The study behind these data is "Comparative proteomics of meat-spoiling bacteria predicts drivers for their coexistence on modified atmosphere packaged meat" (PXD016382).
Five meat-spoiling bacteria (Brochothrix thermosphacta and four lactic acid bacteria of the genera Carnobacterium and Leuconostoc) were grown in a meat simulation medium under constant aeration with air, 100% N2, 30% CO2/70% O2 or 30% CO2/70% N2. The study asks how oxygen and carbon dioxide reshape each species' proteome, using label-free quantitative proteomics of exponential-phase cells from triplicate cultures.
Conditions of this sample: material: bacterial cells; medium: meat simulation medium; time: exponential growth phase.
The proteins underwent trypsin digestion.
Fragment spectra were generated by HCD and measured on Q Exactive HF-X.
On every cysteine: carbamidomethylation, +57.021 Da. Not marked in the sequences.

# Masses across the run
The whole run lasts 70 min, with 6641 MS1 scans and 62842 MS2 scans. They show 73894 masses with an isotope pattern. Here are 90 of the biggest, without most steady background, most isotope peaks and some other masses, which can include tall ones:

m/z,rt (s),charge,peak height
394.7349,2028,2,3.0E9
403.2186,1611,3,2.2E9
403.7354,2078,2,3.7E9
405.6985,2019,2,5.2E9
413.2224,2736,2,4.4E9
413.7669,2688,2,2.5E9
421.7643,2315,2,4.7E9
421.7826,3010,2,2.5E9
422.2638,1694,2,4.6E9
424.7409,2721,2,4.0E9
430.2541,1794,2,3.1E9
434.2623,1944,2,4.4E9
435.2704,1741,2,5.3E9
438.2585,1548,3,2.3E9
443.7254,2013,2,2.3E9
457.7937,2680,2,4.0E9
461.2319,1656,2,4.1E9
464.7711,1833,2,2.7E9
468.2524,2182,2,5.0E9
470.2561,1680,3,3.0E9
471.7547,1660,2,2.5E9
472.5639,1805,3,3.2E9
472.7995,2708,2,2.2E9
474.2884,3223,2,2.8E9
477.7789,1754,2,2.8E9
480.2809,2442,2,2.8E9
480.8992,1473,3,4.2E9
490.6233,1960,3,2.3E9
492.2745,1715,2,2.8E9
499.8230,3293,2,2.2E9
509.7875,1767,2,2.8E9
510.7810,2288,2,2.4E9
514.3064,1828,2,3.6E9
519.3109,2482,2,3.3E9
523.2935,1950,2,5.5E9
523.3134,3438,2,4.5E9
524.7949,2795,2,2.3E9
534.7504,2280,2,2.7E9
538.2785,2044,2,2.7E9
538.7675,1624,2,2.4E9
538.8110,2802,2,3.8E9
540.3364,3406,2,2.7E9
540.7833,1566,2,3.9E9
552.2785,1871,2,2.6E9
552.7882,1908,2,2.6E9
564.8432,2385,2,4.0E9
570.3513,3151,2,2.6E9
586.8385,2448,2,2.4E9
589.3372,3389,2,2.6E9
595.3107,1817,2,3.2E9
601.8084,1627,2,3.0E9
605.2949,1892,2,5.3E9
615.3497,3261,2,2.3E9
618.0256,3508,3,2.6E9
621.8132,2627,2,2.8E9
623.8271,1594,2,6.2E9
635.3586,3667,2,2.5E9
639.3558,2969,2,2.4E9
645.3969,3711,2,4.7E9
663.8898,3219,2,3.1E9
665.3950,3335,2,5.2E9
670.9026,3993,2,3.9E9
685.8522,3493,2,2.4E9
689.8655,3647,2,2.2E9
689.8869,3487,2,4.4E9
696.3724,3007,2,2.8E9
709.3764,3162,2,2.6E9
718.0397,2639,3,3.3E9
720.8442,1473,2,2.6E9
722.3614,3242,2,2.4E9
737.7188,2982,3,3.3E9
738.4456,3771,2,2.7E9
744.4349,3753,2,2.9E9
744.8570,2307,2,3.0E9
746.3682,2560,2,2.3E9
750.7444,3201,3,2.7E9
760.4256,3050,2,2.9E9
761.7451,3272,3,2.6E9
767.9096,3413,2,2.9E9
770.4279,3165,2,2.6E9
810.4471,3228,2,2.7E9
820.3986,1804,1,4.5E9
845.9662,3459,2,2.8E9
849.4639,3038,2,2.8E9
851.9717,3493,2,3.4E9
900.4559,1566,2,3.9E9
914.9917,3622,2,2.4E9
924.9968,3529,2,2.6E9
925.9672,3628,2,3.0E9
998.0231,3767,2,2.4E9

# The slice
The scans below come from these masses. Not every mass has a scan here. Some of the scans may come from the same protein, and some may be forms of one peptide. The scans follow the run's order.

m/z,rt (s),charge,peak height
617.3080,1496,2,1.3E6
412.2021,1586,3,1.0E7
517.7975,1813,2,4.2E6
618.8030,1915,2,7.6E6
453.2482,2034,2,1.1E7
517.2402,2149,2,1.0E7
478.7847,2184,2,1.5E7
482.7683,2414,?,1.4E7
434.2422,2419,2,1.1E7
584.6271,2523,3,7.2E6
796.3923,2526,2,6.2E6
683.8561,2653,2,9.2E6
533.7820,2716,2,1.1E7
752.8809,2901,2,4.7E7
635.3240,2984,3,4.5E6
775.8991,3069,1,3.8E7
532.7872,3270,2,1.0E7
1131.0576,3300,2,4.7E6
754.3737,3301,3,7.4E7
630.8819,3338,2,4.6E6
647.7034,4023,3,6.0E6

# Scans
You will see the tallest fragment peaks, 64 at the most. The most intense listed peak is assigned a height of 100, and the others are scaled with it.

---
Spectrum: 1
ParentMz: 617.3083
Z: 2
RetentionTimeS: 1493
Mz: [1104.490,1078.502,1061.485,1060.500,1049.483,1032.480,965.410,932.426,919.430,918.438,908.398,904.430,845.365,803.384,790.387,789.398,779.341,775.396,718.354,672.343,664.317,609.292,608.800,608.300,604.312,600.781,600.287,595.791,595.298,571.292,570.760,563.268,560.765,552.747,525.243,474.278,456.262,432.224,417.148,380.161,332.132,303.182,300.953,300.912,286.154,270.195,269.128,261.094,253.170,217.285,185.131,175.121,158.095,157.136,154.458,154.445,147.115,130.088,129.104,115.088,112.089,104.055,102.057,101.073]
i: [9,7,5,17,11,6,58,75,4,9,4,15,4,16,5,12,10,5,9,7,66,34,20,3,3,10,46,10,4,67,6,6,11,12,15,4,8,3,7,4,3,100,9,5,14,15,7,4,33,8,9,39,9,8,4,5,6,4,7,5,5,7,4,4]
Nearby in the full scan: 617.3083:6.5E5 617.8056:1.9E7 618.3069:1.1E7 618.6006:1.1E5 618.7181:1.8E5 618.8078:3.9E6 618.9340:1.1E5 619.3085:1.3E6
Call: IAMEANGDKER (99%)
Protein: Anaerobic ribonucleoside-triphosphate reductase (nrdD, A0AAW9K2U6)
Identified fragments:
102.057 → imm E
104.055 → imm M
112.089 → imm R-NH3
157.136 → a2
158.095 → y1-NH3
175.121 → y1
185.131 → b2
286.154 → y2-H2O
525.243 → y9 2+
560.765 → y10 2+
604.312 → y5
608.300 → prec-H2O 2+
608.800 → prec-NH3 2+
718.354 → y6
789.398 → y7
918.438 → y8
1049.483 → y9
Further peaks fit a co-eluting peptide: LRGEDTMEQR, charge 2, m/z 617.81; its peaks: b2 270.195, y2 303.182, y3 432.224, b4 456.262, y4 563.268, b5 571.292, y5 664.317, b6 672.343, y6 779.341, b7 803.384, b8 932.426, y8 965.410

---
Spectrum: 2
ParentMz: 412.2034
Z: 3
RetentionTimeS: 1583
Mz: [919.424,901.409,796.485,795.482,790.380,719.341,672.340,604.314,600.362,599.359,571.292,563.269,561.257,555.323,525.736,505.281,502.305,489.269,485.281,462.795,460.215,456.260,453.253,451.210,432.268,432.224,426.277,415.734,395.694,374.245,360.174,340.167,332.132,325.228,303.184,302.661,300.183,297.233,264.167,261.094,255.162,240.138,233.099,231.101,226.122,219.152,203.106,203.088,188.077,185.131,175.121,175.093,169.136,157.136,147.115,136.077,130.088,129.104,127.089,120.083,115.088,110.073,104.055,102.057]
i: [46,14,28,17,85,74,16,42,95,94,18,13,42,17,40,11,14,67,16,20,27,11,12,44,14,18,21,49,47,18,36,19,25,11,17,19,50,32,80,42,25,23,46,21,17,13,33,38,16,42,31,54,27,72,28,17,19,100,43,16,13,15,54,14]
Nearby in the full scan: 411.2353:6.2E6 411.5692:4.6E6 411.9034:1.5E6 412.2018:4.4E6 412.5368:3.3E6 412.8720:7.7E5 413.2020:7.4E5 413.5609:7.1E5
Against scan 1, this peptide measures about 0.99 Da heavier. The peaks in common include that scan's b2, y1 and y5. Shifted by that mass, divided by the ion's charge: scan 1's y6 to 719.341, y7 to 790.380, y8 to 919.424, y9 2+ to 525.736, y10 2+ to 561.257.
Call: IAMEAN[Deamidated]GDKER (99%)
Protein: Anaerobic ribonucleoside-triphosphate reductase (nrdD, A0AAW9K2U6)
Identified fragments:
102.057 → imm E
104.055 → imm M
157.136 → a2
175.121 → y1
185.131 → b2
302.661 → y5 2+
332.132 → internal AME
360.174 → y6 2+
395.694 → y7 2+
451.210 → y8-H2O 2+
460.215 → y8 2+
525.736 → y9 2+
561.257 → y10 2+
604.314 → y5
719.341 → y6
790.380 → y7
901.409 → y8-H2O
919.424 → y8

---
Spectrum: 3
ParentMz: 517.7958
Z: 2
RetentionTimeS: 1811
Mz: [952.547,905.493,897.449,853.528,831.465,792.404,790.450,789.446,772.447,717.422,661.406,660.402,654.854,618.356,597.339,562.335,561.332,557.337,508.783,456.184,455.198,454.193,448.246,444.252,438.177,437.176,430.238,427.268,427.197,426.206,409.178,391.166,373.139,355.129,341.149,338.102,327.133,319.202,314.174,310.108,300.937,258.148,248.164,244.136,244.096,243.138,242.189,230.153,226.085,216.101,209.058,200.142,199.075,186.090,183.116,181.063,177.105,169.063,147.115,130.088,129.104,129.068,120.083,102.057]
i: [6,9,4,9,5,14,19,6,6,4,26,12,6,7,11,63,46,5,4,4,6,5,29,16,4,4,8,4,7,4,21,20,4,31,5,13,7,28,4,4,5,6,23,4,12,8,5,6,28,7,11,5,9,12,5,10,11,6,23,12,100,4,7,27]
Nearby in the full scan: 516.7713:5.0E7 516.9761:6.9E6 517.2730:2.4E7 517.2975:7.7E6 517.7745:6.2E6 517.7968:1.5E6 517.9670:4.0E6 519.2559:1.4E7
Call: KLALECATK as its M+1 isotope (85%)
Protein: Anaerobic ribonucleoside-triphosphate reductase (nrdD, A0AAW9K2U6)
Identified fragments:
102.057 → imm E
129.104 → y1-H2O
130.088 → y1-NH3
147.115 → y1
230.153 → y2-H2O
242.189 → b2
248.164 → y2
319.202 → y3
508.783 → prec-NH3 2+
792.404 → y7
905.493 → y8

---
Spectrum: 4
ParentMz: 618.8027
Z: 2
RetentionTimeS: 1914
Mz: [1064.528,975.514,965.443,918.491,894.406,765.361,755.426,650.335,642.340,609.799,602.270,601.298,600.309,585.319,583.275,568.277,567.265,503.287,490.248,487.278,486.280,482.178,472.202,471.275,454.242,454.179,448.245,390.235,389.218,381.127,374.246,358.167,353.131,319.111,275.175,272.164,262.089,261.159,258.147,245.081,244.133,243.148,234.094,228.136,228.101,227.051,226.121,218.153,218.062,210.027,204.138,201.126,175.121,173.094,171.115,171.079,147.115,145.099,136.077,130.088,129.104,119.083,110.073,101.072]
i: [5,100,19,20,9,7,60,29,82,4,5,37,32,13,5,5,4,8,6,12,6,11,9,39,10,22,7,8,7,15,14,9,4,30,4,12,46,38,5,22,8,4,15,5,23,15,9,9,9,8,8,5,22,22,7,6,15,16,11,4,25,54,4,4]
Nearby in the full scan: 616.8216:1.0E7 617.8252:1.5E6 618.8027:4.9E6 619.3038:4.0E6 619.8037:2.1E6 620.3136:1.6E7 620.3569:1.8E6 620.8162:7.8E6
Call: TCGYLGNPQAR (99%)
Protein: Anaerobic ribonucleoside-triphosphate reductase (nrdD, A0AAW9K2U6)
Identified fragments:
101.072 → imm Q
136.077 → imm Y
171.115 → internal LG
175.121 → y1
218.062 → internal CG
226.121 → internal PQ
234.094 → a2
262.089 → b2
319.111 → b3
381.127 → internal CGY
454.179 → a4
454.242 → y4-NH3
471.275 → y4
482.178 → b4
568.277 → y10 2+
585.319 → y5
609.799 → prec-H2O 2+
642.340 → y6
755.426 → y7
918.491 → y8
975.514 → y9

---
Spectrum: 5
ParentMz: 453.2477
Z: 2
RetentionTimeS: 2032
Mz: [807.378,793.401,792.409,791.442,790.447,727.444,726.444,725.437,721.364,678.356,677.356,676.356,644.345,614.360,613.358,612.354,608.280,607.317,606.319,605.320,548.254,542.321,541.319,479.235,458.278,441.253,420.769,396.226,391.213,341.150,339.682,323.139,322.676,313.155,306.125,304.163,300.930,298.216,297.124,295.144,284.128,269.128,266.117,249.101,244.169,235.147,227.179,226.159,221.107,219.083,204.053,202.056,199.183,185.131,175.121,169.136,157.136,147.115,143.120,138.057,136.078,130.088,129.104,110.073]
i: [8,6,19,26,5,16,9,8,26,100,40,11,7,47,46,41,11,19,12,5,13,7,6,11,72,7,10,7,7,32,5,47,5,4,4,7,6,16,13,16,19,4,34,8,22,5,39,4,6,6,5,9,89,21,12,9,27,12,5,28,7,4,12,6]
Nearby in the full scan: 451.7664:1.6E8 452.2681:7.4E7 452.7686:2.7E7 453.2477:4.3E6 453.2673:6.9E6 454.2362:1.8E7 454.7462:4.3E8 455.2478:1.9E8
Call: LALECATK (60%) or IALECATK (30%)
Protein: Anaerobic ribonucleoside-triphosphate reductase (nrdD, A0AAW9K2U6)
Identified fragments under the best match:
129.104 → y1-H2O
130.088 → y1-NH3
147.115 → y1
157.136 → a2
185.131 → b2
298.216 → b3
479.235 → y4
608.280 → y5
721.364 → y6
792.409 → y7

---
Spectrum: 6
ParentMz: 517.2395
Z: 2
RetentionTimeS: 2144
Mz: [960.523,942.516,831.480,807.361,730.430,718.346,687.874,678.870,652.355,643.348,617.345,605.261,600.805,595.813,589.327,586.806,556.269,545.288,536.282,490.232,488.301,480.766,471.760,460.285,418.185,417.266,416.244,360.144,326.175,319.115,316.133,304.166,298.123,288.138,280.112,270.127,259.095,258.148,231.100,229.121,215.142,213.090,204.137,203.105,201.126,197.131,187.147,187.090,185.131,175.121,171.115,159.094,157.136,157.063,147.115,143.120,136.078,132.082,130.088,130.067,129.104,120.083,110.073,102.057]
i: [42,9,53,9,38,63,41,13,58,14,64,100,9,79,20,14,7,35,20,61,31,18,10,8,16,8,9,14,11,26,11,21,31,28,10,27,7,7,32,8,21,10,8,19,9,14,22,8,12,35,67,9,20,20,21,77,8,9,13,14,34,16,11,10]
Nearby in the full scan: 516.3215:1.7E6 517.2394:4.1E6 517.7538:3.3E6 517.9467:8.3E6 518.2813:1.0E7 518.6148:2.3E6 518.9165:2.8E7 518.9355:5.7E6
Call: EWIDGEER (99%)
Protein: Anaerobic ribonucleoside-triphosphate reductase (nrdD, A0AAW9K2U6)
Identified fragments:
102.057 → a1
159.094 → imm W
175.121 → y1
288.138 → a2
298.123 → b2-H2O
304.166 → y2
316.133 → b2
490.232 → y4
605.261 → y5
718.346 → y6

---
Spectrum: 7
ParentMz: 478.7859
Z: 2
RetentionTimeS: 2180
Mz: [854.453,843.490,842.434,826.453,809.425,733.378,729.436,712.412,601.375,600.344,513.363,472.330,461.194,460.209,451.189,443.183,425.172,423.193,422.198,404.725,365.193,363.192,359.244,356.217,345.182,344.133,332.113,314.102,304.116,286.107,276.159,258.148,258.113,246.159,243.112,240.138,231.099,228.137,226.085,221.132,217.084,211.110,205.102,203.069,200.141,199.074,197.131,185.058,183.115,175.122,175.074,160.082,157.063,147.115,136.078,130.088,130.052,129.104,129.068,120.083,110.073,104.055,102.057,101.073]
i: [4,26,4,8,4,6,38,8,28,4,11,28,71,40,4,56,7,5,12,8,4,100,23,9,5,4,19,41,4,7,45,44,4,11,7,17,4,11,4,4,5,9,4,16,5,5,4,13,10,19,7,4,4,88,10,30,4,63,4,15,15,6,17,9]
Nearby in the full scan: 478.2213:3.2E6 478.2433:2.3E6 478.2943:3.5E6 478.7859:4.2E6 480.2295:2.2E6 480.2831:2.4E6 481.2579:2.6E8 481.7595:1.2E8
Call: INQEILAR (99%)
Protein: Anaerobic ribonucleoside-triphosphate reductase (nrdD, A0AAW9K2U6)
Identified fragments:
101.073 → imm Q
102.057 → imm E
175.122 → y1
200.141 → a2
211.110 → b2-NH3
228.137 → b2
246.159 → y2
356.217 → y6-H2O 2+
359.244 → y3
472.330 → y4
601.375 → y5
712.412 → y6-NH3
729.436 → y6
826.453 → y7-NH3

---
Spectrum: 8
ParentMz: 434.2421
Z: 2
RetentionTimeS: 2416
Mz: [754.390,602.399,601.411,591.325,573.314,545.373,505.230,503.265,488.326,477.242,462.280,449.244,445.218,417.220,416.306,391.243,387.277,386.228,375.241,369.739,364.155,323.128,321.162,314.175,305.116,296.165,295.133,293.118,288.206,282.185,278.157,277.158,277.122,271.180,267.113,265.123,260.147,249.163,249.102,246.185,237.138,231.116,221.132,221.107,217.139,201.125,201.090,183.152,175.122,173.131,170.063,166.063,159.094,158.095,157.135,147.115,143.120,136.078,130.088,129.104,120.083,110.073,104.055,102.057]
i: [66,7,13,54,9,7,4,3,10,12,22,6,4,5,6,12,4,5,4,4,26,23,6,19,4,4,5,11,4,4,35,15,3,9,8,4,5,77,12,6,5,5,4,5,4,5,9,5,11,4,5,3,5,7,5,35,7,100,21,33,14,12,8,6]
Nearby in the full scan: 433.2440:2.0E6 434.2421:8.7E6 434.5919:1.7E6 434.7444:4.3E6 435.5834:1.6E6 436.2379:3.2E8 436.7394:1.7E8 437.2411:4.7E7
Call: IYEALMK (99%)
Protein: Anaerobic ribonucleoside-triphosphate reductase (nrdD, A0AAW9K2U6)
Identified fragments:
102.057 → imm E
104.055 → imm M
129.104 → y1-H2O
130.088 → y1-NH3
136.078 → imm Y
147.115 → y1
201.090 → internal EA
249.163 → a2
260.147 → y2-H2O
265.123 → internal YE-CO
277.158 → b2
278.157 → y2
293.118 → internal YE
296.165 → y5 2+
314.175 → internal EAL
364.155 → internal YEA
391.243 → y3
445.218 → internal EALM
449.244 → a4
462.280 → y4
477.242 → b4
573.314 → y5-H2O
591.325 → y5
754.390 → y6

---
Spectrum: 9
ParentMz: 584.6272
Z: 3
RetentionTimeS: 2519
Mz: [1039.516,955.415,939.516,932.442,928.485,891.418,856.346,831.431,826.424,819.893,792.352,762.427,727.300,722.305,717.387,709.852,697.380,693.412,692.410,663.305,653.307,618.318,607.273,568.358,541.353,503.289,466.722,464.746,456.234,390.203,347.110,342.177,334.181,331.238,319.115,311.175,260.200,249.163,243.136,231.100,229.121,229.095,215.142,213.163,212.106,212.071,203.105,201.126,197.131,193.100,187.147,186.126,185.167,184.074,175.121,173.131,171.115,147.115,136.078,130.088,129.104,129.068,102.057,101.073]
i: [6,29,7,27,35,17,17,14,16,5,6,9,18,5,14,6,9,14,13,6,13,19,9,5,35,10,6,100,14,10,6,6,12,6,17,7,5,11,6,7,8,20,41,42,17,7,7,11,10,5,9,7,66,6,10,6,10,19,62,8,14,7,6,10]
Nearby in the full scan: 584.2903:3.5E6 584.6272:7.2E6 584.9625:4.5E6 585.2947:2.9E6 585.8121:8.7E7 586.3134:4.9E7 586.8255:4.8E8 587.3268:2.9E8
Call: IGYLGTNTPIDHCYK (99%)
Protein: Anaerobic ribonucleoside-triphosphate reductase (nrdD, A0AAW9K2U6)
Identified fragments:
129.104 → y1-H2O
130.088 → y1-NH3
136.078 → imm Y
147.115 → y1
171.115 → b2
334.181 → b3
466.722 → y7 2+
607.273 → y4
653.307 → y11 2+
709.852 → y12 2+
722.305 → y5
819.893 → y14 2+
932.442 → y7

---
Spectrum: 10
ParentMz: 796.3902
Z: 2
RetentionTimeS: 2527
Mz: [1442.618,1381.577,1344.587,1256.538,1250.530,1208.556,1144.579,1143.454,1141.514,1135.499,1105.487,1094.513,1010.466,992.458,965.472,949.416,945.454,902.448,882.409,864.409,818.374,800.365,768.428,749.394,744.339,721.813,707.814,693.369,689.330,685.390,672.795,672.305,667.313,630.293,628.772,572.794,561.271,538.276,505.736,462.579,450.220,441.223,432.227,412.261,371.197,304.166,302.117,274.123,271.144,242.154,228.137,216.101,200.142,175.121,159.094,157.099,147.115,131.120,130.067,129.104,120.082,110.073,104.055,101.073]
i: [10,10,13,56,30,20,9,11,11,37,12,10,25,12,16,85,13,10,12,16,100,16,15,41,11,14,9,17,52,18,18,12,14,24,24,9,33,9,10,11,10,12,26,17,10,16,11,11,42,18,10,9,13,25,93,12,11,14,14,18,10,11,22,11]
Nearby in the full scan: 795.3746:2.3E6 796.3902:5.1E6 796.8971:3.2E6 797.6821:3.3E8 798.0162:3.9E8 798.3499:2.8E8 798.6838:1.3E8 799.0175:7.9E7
Call: GVNLNETDPNYDLK (90%)
Protein: Anaerobic ribonucleoside-triphosphate reductase (nrdD, A0AAW9K2U6)
Identified fragments:
129.104 → a2
147.115 → y1
157.099 → b2
271.144 → b3
749.394 → y6
965.472 → y8
1094.513 → y9
1208.556 → y10

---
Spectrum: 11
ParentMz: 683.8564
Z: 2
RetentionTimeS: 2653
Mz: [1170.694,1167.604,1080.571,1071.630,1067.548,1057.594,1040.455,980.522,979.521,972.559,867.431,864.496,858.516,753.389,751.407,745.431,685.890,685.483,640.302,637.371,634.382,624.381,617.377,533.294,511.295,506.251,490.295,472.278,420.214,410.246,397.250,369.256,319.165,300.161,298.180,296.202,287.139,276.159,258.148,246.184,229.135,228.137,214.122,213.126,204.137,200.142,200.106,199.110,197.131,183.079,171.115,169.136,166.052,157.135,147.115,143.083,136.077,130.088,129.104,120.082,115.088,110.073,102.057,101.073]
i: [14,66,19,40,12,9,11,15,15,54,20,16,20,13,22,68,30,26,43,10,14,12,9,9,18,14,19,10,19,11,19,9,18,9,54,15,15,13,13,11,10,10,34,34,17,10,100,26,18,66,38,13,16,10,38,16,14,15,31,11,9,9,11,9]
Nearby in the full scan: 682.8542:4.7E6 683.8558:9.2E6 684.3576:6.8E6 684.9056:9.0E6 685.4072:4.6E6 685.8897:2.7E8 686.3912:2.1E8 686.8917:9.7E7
Call: AQSTDINFTIEK (99%)
Protein: Anaerobic ribonucleoside-triphosphate reductase (nrdD, A0AAW9K2U6)
Identified fragments:
101.073 → imm Q
102.057 → imm E
120.082 → imm F
129.104 → y1-H2O
130.088 → y1-NH3
147.115 → y1
183.079 → b2-NH3
200.106 → b2
258.148 → y2-H2O
276.159 → y2
287.139 → b3
472.278 → y4-H2O
490.295 → y4
751.407 → y6
864.496 → y7
979.521 → y8
980.522 → y8 iso1
1080.571 → y9
1167.604 → y10

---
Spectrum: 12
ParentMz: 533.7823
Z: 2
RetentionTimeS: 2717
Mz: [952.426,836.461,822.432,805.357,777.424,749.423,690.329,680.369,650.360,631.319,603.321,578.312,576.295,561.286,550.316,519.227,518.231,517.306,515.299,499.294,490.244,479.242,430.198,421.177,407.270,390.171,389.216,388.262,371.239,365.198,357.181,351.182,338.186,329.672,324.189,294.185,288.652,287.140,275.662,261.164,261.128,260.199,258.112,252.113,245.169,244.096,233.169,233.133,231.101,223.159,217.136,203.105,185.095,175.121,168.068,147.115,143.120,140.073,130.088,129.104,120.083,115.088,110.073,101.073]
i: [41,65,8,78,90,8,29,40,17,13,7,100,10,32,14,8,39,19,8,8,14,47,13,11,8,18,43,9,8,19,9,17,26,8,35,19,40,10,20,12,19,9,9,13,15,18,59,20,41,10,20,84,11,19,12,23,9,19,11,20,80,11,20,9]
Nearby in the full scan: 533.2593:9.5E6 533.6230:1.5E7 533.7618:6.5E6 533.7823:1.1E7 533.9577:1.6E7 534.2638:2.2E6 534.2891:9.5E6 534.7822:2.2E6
Call: TESVNELFK (99%)
Protein: Anaerobic ribonucleoside-triphosphate reductase (nrdD, A0AAW9K2U6)
Identified fragments:
120.083 → imm F
129.104 → y1-H2O
130.088 → y1-NH3
147.115 → y1
203.105 → a2
231.101 → b2
294.185 → y2
357.181 → internal NEL
407.270 → y3
430.198 → internal ESVN
650.360 → y5
749.423 → y6
836.461 → y7
Further peaks fit a co-eluting peptide: NIHNVPFPYEQIK, charge 3, m/z 533.62; its peaks: y2 260.199, b3 365.198, y3 388.262, b4 479.242, y4 517.306, b5 578.312, y5 680.369, y6 777.424, b7 822.432

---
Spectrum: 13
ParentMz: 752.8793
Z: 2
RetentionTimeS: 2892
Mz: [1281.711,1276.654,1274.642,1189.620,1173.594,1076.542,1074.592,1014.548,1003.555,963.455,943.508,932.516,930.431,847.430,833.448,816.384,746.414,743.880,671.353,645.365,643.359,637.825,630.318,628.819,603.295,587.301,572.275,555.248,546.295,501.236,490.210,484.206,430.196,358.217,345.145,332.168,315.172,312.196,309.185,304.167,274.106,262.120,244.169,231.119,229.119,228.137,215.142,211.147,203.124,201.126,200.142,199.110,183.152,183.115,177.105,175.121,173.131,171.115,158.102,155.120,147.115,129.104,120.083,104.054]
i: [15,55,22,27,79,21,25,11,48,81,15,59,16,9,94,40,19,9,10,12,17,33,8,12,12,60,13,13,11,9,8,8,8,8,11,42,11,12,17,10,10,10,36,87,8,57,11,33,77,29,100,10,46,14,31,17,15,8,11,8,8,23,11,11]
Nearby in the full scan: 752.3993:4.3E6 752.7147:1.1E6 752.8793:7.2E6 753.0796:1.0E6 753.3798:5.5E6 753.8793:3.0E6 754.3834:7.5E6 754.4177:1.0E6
Call: MVTPIFGEQEEPK (99%)
Protein: VOC family protein (RAK27_09415, A0AAW9K6J8)
Identified fragments:
104.054 → imm M
120.083 → imm F
129.104 → y1-H2O
147.115 → y1
203.124 → a2
231.119 → b2
244.169 → y2
312.196 → internal TPI
332.168 → b3
358.217 → internal PIF
587.301 → y10 2+
628.819 → y11-H2O 2+
630.318 → y5
637.825 → y11 2+
743.880 → prec-H2O 2+
816.384 → y7
963.455 → y8
1076.542 → y9
1173.594 → y10
1274.642 → y11
Further peaks fit a co-eluting peptide: NLSDAAVSTVEIER, charge 2, m/z 752.40; its peaks: y1 175.121, b2 228.137, y2 304.167, b3 315.172, b4 430.196, b5 501.236, y4 546.295, b6 572.275, y5 645.365, y6 746.414, y7 833.448, y8 932.516, y9 1003.555, y10 1074.592, y11 1189.620, y12 1276.654

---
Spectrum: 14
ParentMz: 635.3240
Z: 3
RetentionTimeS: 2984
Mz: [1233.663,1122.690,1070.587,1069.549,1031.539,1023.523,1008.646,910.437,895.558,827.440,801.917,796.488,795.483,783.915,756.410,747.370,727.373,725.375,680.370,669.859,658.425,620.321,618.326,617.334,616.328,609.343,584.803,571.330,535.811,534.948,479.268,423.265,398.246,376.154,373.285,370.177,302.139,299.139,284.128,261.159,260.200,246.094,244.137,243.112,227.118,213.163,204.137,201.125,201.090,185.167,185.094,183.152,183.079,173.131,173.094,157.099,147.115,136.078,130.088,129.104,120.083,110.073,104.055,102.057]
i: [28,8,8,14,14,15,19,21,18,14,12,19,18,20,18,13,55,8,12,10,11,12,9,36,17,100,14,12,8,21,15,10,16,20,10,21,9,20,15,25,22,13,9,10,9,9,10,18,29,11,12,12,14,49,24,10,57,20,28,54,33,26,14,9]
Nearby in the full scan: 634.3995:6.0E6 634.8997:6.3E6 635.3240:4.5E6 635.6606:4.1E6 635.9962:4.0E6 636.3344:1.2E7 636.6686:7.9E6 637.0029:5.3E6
Call: EATPSNAPILYMHGAFGK (99%)
Protein: Anaerobic ribonucleoside-triphosphate reductase (nrdD, A0AAW9K2U6)
Identified fragments:
102.057 → a1
104.055 → imm M
110.073 → imm H
120.083 → imm F
129.104 → y1-H2O
130.088 → y1-NH3
136.078 → imm Y
147.115 → y1
173.094 → a2
183.079 → b2-H2O
201.090 → b2
204.137 → y2
284.128 → b3-H2O
299.139 → internal PSN
302.139 → b3
370.177 → internal PSNA
479.268 → y5
534.948 → y15 3+
616.328 → y6
617.334 → y11 2+
747.370 → y7
801.917 → y15 2+
910.437 → y8
1023.523 → y9
1233.663 → y11

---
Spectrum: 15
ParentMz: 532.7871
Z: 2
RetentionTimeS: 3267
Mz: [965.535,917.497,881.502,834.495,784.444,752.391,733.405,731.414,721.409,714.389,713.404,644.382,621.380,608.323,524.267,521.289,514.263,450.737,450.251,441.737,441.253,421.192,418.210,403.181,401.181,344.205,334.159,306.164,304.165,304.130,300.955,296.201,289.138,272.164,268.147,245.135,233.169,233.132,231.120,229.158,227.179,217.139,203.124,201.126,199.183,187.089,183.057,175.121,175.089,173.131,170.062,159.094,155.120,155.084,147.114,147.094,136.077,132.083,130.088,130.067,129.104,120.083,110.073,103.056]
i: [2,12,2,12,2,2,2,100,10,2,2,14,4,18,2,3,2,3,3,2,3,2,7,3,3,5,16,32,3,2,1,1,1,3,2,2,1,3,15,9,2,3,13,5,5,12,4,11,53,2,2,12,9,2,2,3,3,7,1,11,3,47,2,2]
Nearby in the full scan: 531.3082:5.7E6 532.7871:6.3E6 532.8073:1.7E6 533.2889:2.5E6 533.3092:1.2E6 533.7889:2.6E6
Call: FWSLLNER (99%)
Protein: Anaerobic ribonucleoside-triphosphate reductase (nrdD, A0AAW9K2U6)
Identified fragments:
120.083 → imm F
159.094 → imm W
173.131 → internal SL-CO
175.121 → y1
199.183 → internal LL-CO
201.126 → internal SL
227.179 → internal LL
304.165 → y2
306.164 → a2
334.159 → b2
401.181 → y3-NH3
403.181 → b3-H2O
418.210 → y3
421.192 → b3
450.737 → y7-NH3 2+
644.382 → y5
713.404 → y6-H2O
714.389 → y6-NH3
731.414 → y6
917.497 → y7

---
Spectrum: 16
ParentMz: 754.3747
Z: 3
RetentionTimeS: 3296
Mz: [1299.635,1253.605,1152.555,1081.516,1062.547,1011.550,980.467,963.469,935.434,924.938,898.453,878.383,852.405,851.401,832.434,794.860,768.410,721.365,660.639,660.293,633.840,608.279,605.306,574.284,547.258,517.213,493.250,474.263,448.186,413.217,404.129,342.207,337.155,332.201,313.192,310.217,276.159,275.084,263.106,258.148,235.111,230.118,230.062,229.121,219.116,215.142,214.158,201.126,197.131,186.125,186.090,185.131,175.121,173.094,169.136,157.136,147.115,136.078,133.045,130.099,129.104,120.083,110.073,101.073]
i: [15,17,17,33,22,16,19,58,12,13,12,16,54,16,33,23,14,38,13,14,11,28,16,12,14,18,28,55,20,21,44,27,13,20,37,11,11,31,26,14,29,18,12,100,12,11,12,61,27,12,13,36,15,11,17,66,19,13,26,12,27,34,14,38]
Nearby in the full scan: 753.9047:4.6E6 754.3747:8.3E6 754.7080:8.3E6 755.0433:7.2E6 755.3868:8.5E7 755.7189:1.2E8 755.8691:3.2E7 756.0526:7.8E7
Call: VELAFLCESSDELNQLHEK (99%)
Protein: VOC family protein (RAK27_09415, A0AAW9K6J8)
Identified fragments:
101.073 → imm Q
110.073 → imm H
120.083 → imm F
129.104 → y1-H2O
133.045 → imm C(cam)
147.115 → y1
201.126 → a2
229.121 → b2
258.148 → y2-H2O
276.159 → y2
332.201 → internal LAF
342.207 → b3
413.217 → y3
768.410 → y6
794.860 → y13 2+
851.401 → y14 2+
924.938 → y15 2+
1081.516 → y18 2+
1299.635 → y11
Further peaks fit a co-eluting peptide: DFGQVMGAVMPETK, charge 2, m/z 755.37; its peaks: b2 263.106, b4 448.186, y4 474.263, b5 547.258, y5 605.306, y8 832.434, y10 1062.547

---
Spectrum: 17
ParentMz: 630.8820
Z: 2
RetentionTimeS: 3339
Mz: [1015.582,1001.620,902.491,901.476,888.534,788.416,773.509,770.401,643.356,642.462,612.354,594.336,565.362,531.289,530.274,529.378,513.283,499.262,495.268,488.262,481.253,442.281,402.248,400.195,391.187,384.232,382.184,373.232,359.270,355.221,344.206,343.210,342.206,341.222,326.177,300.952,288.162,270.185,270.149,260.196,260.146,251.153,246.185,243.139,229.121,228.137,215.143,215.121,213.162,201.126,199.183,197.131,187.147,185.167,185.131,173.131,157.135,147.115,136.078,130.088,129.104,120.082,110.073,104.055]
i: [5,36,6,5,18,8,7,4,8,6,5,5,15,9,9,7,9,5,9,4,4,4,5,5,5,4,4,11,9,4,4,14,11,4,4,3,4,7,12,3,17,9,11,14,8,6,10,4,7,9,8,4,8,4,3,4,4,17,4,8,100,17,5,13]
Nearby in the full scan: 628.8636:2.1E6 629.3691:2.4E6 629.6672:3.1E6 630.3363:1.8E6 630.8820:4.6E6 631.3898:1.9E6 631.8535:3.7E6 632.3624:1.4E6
Call: MKLDMIGIIVK (99%)
Protein: VOC family protein (RAK27_09415, A0AAW9K6J8)
Identified fragments:
104.055 → imm M
129.104 → y1-H2O
130.088 → y1-NH3
147.115 → y1
246.185 → y2
260.146 → b2
355.221 → b3-H2O
359.270 → y3
373.232 → b3
488.262 → b4
529.378 → y5
565.362 → y10 2+
642.462 → y6
773.509 → y7
888.534 → y8
902.491 → b8
1001.620 → y9
1015.582 → b9

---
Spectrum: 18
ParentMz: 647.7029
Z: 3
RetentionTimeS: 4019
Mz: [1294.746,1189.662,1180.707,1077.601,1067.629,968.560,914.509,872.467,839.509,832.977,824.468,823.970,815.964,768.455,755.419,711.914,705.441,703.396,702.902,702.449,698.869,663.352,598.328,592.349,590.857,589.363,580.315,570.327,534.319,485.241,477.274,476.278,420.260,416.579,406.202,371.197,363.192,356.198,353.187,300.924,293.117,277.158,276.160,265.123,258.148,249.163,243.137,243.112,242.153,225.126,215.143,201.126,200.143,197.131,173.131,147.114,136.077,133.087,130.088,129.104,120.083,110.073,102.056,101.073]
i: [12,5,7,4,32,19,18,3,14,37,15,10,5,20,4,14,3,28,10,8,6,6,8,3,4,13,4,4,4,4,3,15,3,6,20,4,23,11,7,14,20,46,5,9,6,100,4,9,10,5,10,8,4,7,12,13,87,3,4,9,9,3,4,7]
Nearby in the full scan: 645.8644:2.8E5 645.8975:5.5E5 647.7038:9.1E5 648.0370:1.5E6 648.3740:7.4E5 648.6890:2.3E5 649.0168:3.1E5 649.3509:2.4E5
Call: IYEIQNIVEHILLSEK (99%)
Protein: Anaerobic ribonucleoside-triphosphate reductase (nrdD, A0AAW9K2U6)
Identified fragments:
101.073 → imm Q
102.056 → imm E
110.073 → imm H
129.104 → y1-H2O
130.088 → y1-NH3
136.077 → imm Y
147.114 → y1
173.131 → internal LS-CO
201.126 → internal LS
215.143 → internal EI-CO
225.126 → internal EI-H2O
242.153 → internal IQ
243.112 → internal QN
243.137 → internal EI
249.163 → a2
258.148 → y2-H2O
265.123 → internal YE-CO
276.160 → y2
277.158 → b2
293.117 → internal YE
353.187 → internal EIQ-H2O
356.198 → internal IQN
363.192 → y3
371.197 → internal EIQ
406.202 → b3
420.260 → y7 2+
476.278 → y4
485.241 → internal EIQN
534.319 → y9 2+
589.363 → y5
590.857 → y10 2+
702.449 → y6
702.902 → y12-H2O 2+
703.396 → y12-NH3 2+
711.914 → y12 2+
768.455 → y13 2+
823.970 → y14-H2O 2+
824.468 → b14-H2O 2+
832.977 → y14 2+
839.509 → y7
914.509 → y15 2+
968.560 → y8
1067.629 → y9
1180.707 → y10
1294.746 → y11

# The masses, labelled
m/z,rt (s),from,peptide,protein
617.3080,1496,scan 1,IAMEANGDKER,nrdD
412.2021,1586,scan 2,IAMEAN[Deamidated]GDKER,nrdD
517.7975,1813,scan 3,KLALECATK as its M+1 isotope,nrdD
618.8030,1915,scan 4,TCGYLGNPQAR,nrdD
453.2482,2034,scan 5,LALECATK (I or L uncertain),nrdD
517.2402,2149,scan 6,EWIDGEER,nrdD
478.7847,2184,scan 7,INQEILAR,nrdD
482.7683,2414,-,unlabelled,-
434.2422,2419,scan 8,IYEALMK,nrdD
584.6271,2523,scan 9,IGYLGTNTPIDHCYK,nrdD
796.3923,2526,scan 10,GVNLNETDPNYDLK,nrdD
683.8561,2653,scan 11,AQSTDINFTIEK,nrdD
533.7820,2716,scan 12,TESVNELFK,nrdD
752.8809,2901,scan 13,MVTPIFGEQEEPK,VOC family protein (A0AAW9K6J8)
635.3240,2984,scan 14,EATPSNAPILYMHGAFGK,nrdD
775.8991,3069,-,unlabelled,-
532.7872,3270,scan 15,FWSLLNER,nrdD
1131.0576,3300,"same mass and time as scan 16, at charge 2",VELAFLCESSDELNQLHEK,VOC family protein (A0AAW9K6J8)
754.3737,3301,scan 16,VELAFLCESSDELNQLHEK,VOC family protein (A0AAW9K6J8)
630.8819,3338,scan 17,MKLDMIGIIVK,VOC family protein (A0AAW9K6J8)
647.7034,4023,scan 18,IYEIQNIVEHILLSEK,nrdD

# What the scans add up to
- Scans 1, 2, 3, 4, 5, 6, 7, 8, 9, 10, 11, 12, 14, 15 and 18: 14 peptides of Anaerobic ribonucleoside-triphosphate reductase (nrdD, A0AAW9K2U6). These scans cover residues 38-44, 68-75, 82-97, 117-128, 271-278, 361-383, 440-458, 475-492, 497-505, 655-669 and 702-712 of its 730 residues.
- Scans 13, 16 and 17: 3 peptides of VOC family protein (RAK27_09415, A0AAW9K6J8). These scans cover residues 1-11, 53-65 and 69-87 of its 126 residues.